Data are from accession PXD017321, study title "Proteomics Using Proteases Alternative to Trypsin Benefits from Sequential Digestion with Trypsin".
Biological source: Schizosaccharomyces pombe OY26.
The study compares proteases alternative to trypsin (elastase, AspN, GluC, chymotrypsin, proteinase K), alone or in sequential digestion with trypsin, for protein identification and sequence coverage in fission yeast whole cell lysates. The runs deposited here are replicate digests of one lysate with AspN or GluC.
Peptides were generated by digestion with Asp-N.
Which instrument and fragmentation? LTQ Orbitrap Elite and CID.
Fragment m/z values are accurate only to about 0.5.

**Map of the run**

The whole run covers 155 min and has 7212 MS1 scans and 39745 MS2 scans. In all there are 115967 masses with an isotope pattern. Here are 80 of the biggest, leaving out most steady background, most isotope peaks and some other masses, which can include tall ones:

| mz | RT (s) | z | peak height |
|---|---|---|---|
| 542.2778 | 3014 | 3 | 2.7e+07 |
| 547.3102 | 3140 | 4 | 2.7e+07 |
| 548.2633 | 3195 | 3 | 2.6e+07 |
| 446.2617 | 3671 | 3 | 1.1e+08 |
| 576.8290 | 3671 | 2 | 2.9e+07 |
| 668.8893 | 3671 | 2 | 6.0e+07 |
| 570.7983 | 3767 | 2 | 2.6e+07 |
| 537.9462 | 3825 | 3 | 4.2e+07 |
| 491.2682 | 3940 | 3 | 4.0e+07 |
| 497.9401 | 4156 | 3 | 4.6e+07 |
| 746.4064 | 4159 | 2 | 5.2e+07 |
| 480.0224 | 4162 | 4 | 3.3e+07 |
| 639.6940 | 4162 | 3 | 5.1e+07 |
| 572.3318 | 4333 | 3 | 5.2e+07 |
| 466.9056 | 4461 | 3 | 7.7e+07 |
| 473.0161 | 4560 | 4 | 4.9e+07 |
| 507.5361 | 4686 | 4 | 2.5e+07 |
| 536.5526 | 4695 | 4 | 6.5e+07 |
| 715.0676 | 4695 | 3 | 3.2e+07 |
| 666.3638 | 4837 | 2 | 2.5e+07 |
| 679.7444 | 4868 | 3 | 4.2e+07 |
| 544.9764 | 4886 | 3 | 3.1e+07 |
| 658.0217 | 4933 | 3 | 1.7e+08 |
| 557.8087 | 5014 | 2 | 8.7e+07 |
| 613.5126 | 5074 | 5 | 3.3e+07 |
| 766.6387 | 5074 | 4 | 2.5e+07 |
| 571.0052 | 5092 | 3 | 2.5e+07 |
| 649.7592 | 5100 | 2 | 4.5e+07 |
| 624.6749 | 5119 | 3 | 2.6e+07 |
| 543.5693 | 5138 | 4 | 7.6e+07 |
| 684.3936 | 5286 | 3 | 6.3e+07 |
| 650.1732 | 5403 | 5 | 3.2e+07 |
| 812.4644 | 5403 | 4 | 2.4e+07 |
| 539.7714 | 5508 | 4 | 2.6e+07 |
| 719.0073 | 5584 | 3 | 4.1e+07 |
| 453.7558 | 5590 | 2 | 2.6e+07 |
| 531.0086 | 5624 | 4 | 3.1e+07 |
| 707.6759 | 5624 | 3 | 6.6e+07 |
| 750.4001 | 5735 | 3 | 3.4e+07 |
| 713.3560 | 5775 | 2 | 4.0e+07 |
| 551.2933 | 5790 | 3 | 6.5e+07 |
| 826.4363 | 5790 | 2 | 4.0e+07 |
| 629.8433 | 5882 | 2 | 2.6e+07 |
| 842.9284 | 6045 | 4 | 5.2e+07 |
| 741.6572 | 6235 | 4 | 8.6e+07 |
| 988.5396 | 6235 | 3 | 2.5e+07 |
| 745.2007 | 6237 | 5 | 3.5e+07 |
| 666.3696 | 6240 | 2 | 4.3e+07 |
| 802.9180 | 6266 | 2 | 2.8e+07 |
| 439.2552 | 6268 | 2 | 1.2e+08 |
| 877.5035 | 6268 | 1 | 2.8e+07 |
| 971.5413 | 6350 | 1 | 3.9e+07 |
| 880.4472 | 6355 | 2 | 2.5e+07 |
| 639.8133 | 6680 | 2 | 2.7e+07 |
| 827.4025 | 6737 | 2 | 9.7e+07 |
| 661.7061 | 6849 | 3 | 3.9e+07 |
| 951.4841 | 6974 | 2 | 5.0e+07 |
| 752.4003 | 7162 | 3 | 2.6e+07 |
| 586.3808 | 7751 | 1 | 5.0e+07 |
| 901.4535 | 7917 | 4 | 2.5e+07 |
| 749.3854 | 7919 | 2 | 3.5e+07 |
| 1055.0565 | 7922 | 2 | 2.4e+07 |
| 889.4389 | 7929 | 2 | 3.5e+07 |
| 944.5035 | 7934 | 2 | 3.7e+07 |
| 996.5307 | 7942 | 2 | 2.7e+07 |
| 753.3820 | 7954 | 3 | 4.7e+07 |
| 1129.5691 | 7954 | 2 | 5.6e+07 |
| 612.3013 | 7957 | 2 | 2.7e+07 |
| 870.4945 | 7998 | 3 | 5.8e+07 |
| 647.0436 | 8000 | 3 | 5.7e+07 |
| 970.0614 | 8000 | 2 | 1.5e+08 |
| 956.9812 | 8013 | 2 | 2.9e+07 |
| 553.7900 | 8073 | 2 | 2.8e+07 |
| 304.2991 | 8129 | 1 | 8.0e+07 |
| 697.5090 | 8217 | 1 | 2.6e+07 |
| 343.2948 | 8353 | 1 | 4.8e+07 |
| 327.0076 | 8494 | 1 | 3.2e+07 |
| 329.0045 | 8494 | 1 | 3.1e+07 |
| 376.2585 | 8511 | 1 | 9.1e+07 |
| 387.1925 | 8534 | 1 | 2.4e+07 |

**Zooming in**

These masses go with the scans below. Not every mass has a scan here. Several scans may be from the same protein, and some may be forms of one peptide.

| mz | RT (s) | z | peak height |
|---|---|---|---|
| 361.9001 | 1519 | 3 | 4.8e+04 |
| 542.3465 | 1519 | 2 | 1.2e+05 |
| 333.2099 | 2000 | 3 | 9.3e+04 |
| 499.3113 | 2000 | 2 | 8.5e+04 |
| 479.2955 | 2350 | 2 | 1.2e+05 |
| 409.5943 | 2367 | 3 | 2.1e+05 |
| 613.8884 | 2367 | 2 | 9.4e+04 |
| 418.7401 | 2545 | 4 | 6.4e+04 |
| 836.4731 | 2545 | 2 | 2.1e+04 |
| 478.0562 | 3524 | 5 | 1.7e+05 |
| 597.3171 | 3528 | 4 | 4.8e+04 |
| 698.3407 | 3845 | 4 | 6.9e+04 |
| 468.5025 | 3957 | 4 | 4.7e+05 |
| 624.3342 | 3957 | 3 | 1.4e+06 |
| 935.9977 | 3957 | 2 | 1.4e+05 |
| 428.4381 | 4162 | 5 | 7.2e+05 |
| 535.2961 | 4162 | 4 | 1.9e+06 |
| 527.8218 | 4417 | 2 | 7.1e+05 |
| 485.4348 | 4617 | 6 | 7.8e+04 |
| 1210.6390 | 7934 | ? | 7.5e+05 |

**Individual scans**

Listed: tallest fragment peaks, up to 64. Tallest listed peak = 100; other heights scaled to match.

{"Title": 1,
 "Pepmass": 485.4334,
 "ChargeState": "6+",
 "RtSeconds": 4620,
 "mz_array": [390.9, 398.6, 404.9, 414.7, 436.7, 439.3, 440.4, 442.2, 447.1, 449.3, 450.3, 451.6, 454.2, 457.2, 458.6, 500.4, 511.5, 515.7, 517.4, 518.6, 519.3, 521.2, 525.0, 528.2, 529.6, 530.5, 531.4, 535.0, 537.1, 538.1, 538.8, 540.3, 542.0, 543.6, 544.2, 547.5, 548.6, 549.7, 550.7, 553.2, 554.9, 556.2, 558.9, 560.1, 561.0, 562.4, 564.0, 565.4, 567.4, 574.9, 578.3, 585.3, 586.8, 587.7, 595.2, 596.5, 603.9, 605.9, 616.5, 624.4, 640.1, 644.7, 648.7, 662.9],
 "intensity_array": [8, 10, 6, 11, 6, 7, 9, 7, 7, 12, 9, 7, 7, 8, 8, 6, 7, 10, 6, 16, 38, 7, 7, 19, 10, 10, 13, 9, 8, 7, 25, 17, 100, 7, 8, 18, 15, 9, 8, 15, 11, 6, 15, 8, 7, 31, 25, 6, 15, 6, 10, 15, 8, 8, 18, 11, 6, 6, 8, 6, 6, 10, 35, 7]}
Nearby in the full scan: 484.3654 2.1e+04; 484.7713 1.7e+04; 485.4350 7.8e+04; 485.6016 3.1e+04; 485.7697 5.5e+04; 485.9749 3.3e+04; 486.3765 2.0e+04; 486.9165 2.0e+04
Putative IDs: no reliable match

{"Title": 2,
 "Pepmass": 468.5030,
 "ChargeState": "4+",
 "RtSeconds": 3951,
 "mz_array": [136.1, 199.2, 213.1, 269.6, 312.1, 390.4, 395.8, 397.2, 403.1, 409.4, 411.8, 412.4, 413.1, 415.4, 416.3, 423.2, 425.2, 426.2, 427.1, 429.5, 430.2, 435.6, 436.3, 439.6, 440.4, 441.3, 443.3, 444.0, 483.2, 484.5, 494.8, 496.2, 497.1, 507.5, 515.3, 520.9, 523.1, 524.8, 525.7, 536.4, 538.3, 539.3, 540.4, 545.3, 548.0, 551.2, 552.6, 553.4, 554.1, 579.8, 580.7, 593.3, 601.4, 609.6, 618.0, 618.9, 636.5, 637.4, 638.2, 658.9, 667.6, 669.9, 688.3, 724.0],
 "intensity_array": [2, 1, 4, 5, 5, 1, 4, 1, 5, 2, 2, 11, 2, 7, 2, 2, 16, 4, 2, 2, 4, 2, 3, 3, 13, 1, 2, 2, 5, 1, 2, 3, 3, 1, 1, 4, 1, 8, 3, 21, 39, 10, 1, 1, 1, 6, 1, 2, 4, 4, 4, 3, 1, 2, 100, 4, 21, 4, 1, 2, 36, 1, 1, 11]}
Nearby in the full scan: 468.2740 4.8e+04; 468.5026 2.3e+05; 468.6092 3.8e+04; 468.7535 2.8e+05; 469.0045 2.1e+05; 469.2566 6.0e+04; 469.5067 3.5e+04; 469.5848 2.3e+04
Putative IDs:
1) DRGALGRSSGNYVIIVGH (0.90)
Protein: Large ribosomal subunit protein uL2C (rpl803, P0CT72)
Fragment matches:
b12^2: 618.0
y5: 538.3
b13^2: 667.6
b11^2: 536.4
y4: 425.2
b12^3: 412.4
b14^2: 724.0
y5+i: 539.3
y4+i: 426.2
b5-NH3: 496.2

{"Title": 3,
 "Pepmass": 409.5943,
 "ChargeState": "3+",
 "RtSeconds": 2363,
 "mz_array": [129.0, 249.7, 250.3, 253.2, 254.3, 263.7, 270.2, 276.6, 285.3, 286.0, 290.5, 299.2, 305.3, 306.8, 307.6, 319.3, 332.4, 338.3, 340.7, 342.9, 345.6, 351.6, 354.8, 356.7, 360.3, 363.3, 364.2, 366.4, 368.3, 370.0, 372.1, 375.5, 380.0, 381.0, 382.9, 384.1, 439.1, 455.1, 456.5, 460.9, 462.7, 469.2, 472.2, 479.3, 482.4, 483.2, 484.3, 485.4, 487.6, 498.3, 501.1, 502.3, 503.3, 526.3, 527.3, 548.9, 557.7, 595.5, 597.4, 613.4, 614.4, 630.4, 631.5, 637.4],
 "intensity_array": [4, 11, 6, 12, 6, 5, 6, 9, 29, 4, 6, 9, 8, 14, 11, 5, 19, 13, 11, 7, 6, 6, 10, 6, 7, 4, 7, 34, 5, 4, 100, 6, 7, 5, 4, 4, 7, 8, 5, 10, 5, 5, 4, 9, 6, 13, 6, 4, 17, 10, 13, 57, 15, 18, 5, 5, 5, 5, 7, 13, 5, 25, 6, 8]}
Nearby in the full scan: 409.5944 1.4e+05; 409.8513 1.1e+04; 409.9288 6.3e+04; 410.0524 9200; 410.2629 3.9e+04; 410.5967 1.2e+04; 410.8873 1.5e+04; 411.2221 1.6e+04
Putative IDs:
1) LRKGAAQLRTL (0.99)
Protein: Large ribosomal subunit protein uL2C (rpl803, P0CT72)
Fragment matches:
y10^3: 372.1
y4: 502.3
y5: 630.4
b9^3: 332.4
b5: 526.3
y4+i: 503.3
b2-NH3: 253.2
b6^2: 299.2
y9^2: 479.3
b4: 455.1
b6: 597.4
b2: 270.2
y5+i: 631.5
b5+i: 527.3

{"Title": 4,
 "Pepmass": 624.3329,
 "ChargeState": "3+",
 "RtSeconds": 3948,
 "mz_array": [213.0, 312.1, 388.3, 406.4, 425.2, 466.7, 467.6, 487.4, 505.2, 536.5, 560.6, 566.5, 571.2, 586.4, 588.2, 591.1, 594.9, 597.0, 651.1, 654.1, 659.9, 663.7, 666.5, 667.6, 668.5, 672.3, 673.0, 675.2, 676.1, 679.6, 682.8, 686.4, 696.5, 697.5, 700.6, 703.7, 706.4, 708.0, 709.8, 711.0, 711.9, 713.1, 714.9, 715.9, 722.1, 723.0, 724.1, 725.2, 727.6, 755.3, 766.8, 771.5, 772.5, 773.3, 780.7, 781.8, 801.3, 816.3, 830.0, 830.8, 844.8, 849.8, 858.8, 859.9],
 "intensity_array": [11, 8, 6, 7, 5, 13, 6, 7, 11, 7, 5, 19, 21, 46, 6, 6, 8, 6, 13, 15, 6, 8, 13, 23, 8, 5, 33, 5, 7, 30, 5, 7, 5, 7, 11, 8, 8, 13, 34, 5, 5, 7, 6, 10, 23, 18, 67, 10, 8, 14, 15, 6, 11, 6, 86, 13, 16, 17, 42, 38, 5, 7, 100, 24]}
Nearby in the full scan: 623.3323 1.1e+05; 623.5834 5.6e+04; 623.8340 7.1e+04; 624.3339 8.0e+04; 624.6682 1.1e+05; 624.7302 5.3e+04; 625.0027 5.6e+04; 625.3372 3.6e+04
The same neutral mass as scan 2, in a different charge state and at about the same time. The peaks in common include scan 2's b11^2, b13^2, b14^2 and y4.
Putative IDs:
1) DRGALGRSSGNYVIIVGH (0.99)
Protein: Large ribosomal subunit protein uL2C (rpl803, P0CT72)
Fragment matches:
b17^2: 858.8
b15^2: 780.7
b14^2: 724.1
y17^3: 586.4
b16^2: 830.0
b13^2: 667.6
y2: 213.0
y3: 312.1
b11^2: 536.5
y4: 425.2

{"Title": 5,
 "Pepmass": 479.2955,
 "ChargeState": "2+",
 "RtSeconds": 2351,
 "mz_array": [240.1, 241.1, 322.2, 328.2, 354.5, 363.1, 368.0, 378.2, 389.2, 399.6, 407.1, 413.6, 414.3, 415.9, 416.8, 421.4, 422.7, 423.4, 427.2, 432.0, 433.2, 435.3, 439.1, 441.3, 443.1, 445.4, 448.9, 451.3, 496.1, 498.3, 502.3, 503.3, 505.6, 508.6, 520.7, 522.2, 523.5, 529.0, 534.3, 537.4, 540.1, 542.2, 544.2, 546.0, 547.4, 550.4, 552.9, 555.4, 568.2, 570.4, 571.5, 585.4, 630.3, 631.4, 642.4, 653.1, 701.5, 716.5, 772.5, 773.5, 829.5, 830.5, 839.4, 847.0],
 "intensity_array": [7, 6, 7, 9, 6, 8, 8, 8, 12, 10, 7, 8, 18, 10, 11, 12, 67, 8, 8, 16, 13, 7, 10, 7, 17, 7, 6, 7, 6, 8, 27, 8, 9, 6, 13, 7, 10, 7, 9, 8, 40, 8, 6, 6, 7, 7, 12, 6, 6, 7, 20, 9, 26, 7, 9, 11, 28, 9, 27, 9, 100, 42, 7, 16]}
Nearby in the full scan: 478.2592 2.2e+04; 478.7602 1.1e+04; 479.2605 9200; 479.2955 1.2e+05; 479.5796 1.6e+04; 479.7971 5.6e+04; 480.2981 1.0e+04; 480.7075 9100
Compared with scan 3, the neutral mass is about 269.18 Da lighter. Shared peaks include that scan's y4 and y5. Shifted by that mass: that scan's b6 to 328.2 (b4 here).
Putative IDs:
1) KGAAQLRTL (0.99)
Protein: Large ribosomal subunit protein uL2C (rpl803, P0CT72)
Fragment matches:
y8: 829.5
y8+i: 830.5
y6: 701.5
y4: 502.3
y7: 772.5
y5: 630.3
y3: 389.2
y7+i: 773.5
b4: 328.2
y4+i: 503.3
b3-NH3: 240.1
y5+i: 631.4

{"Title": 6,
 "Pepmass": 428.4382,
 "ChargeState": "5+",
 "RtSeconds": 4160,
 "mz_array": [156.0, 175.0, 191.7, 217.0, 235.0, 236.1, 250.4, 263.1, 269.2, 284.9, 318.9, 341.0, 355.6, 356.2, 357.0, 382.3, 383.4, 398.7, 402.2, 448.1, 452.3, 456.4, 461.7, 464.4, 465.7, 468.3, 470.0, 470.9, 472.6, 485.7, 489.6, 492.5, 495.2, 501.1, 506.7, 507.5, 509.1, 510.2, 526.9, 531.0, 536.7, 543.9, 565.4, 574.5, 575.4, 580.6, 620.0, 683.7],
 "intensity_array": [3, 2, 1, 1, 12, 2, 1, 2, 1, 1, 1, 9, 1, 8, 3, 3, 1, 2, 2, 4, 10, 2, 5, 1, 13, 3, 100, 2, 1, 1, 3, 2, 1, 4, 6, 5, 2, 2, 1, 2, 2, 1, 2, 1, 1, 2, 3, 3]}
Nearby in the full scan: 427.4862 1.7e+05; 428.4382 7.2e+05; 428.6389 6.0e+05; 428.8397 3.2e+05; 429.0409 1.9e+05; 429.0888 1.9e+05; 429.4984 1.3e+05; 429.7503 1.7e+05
Putative IDs:
1) DFAERHGYIRGVVQKIIH (0.99)
Protein: Large ribosomal subunit protein uL2C (rpl803, P0CT72)
Fragment matches:
a2: 235.0
y1: 156.0
y3: 382.3
y4: 510.2
y3+i: 383.4

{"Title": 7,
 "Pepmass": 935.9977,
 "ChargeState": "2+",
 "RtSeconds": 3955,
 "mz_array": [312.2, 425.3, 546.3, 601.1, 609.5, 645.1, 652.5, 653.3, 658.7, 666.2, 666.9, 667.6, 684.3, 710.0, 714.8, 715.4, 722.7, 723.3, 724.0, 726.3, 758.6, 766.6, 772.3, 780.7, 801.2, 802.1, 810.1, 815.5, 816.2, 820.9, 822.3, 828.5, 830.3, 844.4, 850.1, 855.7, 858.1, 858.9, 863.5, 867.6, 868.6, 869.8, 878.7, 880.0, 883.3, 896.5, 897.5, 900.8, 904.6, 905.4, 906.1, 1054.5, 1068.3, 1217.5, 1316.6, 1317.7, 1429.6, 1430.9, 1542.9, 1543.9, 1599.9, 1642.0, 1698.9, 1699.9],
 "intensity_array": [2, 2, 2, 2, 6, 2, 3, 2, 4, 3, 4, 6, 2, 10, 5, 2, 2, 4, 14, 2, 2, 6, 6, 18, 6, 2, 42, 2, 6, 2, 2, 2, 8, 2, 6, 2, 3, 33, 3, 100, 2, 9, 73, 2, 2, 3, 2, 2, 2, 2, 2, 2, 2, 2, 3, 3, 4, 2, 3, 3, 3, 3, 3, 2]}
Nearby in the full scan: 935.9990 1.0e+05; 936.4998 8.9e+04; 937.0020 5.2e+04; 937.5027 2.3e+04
The same neutral mass as scan 4, in a different charge state and at about the same time. Shared peaks include scan 4's b14^2, b15^2, b16^2, b17^2 and y4.
Putative IDs:
1) DRGALGRSSGNYVIIVGH (0.99)
Protein: Large ribosomal subunit protein uL2C (rpl803, P0CT72)
Fragment matches:
y17^2: 878.7
b17^2: 858.9
b15^2: 780.7
b14^2: 724.0
y17-H2O^2 or y17-NH3^2: 869.8
b16^2: 830.3
b14-NH3: 1429.6
y8-H2O: 896.5
b13-NH3: 1316.6
y16: 1599.9
b16-NH3: 1642.0
b13-NH3+i: 1317.7
b17-NH3: 1698.9
b9-NH3: 883.3
b12-NH3: 1217.5
b17-NH3+i: 1699.9
y4: 425.3

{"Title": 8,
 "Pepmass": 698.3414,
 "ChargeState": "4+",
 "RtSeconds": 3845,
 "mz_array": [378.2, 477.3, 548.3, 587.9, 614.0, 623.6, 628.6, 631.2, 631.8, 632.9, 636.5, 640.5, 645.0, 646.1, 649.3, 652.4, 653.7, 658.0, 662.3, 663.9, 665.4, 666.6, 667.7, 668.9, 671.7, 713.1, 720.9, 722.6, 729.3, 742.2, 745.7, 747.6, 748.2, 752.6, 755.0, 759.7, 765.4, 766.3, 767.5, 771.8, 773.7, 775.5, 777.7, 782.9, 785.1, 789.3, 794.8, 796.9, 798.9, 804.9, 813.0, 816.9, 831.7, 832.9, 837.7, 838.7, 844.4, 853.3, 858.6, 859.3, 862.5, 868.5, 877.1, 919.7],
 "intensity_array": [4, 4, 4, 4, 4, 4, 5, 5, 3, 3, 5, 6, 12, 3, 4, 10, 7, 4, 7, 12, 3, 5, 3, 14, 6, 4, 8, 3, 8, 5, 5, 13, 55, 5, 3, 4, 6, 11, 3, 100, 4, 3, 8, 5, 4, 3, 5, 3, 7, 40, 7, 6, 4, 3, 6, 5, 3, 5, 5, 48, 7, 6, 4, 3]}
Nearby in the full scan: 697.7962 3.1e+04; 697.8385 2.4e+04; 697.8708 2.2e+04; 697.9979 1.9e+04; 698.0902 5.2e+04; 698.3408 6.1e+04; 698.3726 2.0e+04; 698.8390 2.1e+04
Putative IDs: unknown

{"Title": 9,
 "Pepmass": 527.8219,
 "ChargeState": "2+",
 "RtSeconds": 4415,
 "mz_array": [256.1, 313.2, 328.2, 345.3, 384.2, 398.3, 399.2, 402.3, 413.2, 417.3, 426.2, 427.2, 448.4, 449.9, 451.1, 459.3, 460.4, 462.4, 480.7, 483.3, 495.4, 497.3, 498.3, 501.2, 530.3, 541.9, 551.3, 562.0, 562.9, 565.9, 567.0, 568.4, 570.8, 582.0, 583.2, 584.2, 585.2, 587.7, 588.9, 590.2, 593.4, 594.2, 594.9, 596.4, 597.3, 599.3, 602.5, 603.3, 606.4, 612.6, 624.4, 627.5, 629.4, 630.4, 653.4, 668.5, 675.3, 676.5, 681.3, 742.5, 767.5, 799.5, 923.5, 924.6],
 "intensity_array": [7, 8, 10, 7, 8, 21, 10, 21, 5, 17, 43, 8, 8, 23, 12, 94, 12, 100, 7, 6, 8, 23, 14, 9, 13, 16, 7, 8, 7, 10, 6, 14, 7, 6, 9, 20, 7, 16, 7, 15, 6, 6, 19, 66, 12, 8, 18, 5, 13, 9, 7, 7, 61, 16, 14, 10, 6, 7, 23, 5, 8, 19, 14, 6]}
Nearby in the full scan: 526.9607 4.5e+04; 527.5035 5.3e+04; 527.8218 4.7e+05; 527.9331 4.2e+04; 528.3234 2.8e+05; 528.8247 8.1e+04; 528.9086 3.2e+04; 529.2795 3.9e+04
Putative IDs:
1) GVVGIVAGGGRI (0.99)
Protein: Large ribosomal subunit protein uL2C (rpl803, P0CT72)
Fragment matches:
b11^2: 462.4
y5: 459.3
b7: 596.4
y7: 629.4
b5: 426.2
a6: 497.3
y10^2: 449.9
a5: 398.3
y4: 402.3
y9: 799.5
y7+i: 630.4
b8: 653.4
a7: 568.4
b11: 923.5
y6: 530.3
b7+i: 597.3
y5+i: 460.4
y3-NH3: 328.2
b4: 313.2
y4-H2O: 384.2
b10: 767.5
b5+i: 427.2
y3: 345.3
b3: 256.1
b11+i: 924.6
y8: 742.5

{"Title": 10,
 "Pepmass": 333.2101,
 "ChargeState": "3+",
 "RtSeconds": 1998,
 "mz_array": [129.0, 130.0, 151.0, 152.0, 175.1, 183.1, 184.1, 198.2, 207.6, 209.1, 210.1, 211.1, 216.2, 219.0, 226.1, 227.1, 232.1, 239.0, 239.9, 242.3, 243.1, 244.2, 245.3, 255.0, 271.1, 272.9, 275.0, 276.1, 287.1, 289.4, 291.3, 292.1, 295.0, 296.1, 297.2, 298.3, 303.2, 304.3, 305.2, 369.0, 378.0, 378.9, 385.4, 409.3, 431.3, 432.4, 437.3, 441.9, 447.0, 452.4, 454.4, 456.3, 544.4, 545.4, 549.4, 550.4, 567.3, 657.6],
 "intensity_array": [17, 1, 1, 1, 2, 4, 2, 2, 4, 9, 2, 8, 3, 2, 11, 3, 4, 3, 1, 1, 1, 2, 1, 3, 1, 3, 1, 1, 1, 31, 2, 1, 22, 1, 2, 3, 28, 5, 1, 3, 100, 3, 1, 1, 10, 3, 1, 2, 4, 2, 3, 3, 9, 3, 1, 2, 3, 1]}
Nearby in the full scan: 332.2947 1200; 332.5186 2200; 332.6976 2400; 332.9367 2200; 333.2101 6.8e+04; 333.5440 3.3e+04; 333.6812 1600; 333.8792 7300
Putative IDs:
1) DKPLLKAGR (0.99)
Protein: Large ribosomal subunit protein uL2C (rpl803, P0CT72)
Fragment matches:
y7^2: 378.0
y3: 303.2
y8^3: 295.0
b2-H2O: 226.1
y4: 431.3
y5: 544.4
y2: 232.1
b4: 454.4
y5^2: 272.9
b5: 567.3
y4+i: 432.4
y5+i: 545.4
b5-NH3: 550.4
y8^2: 441.9

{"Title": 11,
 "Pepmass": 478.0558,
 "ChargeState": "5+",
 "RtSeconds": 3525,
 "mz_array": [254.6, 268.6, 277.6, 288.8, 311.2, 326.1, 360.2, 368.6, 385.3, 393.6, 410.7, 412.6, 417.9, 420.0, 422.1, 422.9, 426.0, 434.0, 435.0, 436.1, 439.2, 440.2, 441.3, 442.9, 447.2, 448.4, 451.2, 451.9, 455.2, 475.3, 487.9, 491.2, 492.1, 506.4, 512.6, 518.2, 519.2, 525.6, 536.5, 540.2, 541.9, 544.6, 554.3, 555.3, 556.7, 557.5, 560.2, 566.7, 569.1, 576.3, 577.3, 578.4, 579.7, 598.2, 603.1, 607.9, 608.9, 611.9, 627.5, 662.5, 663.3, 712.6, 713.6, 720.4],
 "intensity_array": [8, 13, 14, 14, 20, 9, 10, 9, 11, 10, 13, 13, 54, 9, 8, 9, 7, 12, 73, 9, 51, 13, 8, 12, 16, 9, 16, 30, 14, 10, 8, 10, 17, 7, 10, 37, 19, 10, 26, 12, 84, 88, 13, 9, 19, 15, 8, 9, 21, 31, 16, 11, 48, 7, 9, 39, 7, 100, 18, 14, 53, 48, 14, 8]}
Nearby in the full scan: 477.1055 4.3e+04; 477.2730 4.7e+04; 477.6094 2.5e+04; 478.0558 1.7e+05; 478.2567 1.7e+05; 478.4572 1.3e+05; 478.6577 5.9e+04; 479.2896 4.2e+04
Putative IDs:
1) DPGRGAPLAKVAFRNPYHYRT (0.99)
Protein: Large ribosomal subunit protein uL2C (rpl803, P0CT72)
Fragment matches:
y15^3: 611.9
y13^3: 541.9
y10^2: 663.3
y3: 439.2
y14^3: 579.7
y11^2: 712.6
y12^3: 518.2
y4: 576.3
y4+i: 577.3
b6: 554.3
y3+i: 440.2

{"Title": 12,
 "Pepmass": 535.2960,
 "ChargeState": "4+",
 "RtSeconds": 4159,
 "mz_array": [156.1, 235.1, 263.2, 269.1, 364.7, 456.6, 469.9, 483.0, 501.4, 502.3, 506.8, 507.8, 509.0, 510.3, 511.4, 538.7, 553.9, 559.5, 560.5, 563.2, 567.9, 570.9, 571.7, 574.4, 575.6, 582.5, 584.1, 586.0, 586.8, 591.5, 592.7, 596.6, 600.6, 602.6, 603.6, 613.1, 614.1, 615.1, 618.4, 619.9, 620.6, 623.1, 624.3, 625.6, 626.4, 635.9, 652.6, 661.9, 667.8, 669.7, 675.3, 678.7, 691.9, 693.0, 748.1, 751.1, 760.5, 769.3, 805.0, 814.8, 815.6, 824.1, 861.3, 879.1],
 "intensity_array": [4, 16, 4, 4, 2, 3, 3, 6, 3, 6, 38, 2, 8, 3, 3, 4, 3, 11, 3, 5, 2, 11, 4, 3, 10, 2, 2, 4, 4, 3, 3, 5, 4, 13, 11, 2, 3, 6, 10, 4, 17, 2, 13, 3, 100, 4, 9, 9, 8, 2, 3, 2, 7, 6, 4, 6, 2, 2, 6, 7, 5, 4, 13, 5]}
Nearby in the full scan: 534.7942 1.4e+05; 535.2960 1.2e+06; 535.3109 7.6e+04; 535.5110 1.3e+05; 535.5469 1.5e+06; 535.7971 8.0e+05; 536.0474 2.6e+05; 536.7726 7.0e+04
Putative IDs:
1) DFAERHGYIRGVVQKIIH (0.99)
Protein: Large ribosomal subunit protein uL2C (rpl803, P0CT72)
Fragment matches:
y16^3: 626.4
a2: 235.1
y15^3: 602.6
b16^3: 624.3
y14^3: 559.5
b17^3: 661.9
y12^2: 691.9
b2: 263.2
y1: 156.1
y2: 269.1
y4: 510.3
y13^2: 760.5

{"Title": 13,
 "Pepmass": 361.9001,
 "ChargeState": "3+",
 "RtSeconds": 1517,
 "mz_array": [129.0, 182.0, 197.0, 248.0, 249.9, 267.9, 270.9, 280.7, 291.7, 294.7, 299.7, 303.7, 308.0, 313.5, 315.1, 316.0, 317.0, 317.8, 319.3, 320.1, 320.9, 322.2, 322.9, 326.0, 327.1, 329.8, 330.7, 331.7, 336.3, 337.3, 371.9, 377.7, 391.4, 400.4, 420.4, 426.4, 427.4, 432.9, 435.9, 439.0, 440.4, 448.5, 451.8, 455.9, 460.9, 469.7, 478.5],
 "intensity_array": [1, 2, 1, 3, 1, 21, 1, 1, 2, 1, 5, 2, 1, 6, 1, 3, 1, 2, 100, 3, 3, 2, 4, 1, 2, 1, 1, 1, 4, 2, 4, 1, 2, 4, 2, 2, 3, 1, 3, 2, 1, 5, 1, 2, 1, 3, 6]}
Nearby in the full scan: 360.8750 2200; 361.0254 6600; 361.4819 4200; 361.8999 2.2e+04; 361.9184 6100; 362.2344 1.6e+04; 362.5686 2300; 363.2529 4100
Putative IDs:
1) GRVIRAQRK (0.90)
Protein: Large ribosomal subunit protein uL2C (rpl803, P0CT72)
Fragment matches:
y7^2: 435.9
b7^2: 391.4
b5^2: 291.7

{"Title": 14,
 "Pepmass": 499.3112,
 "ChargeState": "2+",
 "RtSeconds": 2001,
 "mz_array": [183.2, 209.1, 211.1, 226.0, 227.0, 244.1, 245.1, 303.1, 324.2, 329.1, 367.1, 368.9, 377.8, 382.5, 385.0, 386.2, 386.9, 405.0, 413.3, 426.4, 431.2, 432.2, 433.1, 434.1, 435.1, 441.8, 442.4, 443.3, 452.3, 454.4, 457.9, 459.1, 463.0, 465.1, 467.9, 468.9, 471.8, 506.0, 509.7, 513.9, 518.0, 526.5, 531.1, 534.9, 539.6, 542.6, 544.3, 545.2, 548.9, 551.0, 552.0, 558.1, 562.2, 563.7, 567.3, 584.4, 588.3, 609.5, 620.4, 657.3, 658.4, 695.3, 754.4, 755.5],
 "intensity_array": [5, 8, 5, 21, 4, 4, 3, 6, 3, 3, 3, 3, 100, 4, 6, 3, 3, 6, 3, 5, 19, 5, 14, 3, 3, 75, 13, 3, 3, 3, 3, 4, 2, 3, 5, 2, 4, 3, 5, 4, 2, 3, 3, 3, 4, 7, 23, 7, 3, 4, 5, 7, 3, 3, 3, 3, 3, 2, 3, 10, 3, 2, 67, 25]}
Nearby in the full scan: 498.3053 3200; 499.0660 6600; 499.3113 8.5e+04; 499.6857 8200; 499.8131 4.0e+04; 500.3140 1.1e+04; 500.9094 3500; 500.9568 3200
Same neutral mass as scan 10, in a different charge state and at about the same time. Shared peaks include that scan's b5, y3, y4, y5, y7^2 and y8^2.
Putative IDs:
1) DKPLLKAGR (0.99)
Protein: Large ribosomal subunit protein uL2C (rpl803, P0CT72)
Fragment matches:
y7^2: 377.8
y8^2: 441.8
y7: 754.4
y7+i: 755.5
y5: 544.3
b2-H2O: 226.0
y4: 431.2
y6: 657.3
y5+i: 545.2
y3: 303.1
y4+i: 432.2
b2: 244.1
b5: 567.3
y6+i: 658.4
b6: 695.3

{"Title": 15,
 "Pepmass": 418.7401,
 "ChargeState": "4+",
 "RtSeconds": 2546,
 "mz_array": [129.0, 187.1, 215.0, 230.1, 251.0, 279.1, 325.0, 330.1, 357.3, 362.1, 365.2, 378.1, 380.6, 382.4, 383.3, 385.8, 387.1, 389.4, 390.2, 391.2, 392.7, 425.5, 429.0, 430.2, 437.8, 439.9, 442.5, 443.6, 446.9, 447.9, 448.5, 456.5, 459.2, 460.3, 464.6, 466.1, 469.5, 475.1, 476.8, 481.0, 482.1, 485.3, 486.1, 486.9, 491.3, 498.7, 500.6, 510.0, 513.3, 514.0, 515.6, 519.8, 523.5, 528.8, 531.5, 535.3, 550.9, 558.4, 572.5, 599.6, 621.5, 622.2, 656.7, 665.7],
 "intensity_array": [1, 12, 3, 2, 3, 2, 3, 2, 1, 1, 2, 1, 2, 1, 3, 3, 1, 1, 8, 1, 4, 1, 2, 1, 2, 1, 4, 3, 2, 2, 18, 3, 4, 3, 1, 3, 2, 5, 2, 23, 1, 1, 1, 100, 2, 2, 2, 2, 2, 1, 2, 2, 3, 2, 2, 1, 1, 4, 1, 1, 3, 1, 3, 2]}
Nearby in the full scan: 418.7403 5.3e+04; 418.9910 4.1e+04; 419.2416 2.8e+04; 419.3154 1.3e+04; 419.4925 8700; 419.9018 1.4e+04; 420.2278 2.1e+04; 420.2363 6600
Putative IDs:
1) DVDTGKTRVKLPSGAK (0.99)
Protein: Large ribosomal subunit protein uL2C (rpl803, P0CT72)
Fragment matches:
b9^2 or y14^3: 486.9
y14-H2O^3 or y14-NH3^3: 481.0
y13^3: 448.5
a2: 187.1
y5: 459.2
y12^2: 621.5
b2: 215.0

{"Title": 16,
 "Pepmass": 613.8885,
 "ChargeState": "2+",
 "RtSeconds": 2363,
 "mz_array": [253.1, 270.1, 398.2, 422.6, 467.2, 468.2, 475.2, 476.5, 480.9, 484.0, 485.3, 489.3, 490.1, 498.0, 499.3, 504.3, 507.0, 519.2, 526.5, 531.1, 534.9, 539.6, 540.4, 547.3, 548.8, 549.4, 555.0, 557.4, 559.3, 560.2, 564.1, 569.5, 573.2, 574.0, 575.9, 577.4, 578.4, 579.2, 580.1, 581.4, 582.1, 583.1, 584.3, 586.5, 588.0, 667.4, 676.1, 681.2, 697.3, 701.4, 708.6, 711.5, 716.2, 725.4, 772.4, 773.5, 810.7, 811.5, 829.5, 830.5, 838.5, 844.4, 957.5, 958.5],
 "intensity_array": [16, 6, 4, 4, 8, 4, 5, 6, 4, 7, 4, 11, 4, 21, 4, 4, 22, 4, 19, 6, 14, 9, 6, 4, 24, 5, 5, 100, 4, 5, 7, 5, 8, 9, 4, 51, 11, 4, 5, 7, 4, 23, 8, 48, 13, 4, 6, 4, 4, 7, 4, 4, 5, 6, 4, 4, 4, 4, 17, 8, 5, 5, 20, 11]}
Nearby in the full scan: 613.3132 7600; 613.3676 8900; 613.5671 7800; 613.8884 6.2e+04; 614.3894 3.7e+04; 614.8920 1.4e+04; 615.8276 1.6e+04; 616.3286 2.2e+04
Against scan 5, this peptide measures about 269.19 Da heavier. Shared peaks include that scan's y6, y7 and y8.
Putative IDs:
1) LRKGAAQLRTL (0.99)
Protein: Large ribosomal subunit protein uL2C (rpl803, P0CT72)
Fragment matches:
y10^2: 557.4
b9^2: 498.0
y9: 957.5
b5: 526.5
y8: 829.5
b2-NH3: 253.1
y9+i: 958.5
y8+i: 830.5
y6: 701.4
b7: 725.4
b2: 270.1
b8: 838.5
y7: 772.4
b3: 398.2
y4-NH3: 485.3

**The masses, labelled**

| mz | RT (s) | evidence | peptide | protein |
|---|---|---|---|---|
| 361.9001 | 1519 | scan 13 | GRVIRAQRK | rpl803 |
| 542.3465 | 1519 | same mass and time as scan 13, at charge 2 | GRVIRAQRK | rpl803 |
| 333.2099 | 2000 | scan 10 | DKPLLKAGR | rpl803 |
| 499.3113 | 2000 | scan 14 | DKPLLKAGR | rpl803 |
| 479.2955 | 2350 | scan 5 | KGAAQLRTL | rpl803 |
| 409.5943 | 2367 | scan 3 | LRKGAAQLRTL | rpl803 |
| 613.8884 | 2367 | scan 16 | LRKGAAQLRTL | rpl803 |
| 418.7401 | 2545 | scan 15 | DVDTGKTRVKLPSGAK | rpl803 |
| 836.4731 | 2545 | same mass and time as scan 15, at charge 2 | DVDTGKTRVKLPSGAK | rpl803 |
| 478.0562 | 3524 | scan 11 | DPGRGAPLAKVAFRNPYHYRT | rpl803 |
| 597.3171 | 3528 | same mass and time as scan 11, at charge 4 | DPGRGAPLAKVAFRNPYHYRT | rpl803 |
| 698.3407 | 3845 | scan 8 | unknown | - |
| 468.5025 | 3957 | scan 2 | DRGALGRSSGNYVIIVGH | rpl803 |
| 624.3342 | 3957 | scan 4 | DRGALGRSSGNYVIIVGH | rpl803 |
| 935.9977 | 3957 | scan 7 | DRGALGRSSGNYVIIVGH | rpl803 |
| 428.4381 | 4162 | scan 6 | DFAERHGYIRGVVQKIIH | rpl803 |
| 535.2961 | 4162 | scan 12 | DFAERHGYIRGVVQKIIH | rpl803 |
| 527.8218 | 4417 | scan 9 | GVVGIVAGGGRI | rpl803 |
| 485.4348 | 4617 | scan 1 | unknown | - |
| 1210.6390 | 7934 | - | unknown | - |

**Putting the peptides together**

- Scans 2, 3, 4, 5, 6, 7, 9, 10, 11, 12, 13, 14, 15 and 16: 9 peptides of Large ribosomal subunit protein uL2C (rpl803, P0CT72). These scans cover residues 2-10, 21-70, 121-154 and 163-183 of its 253 residues.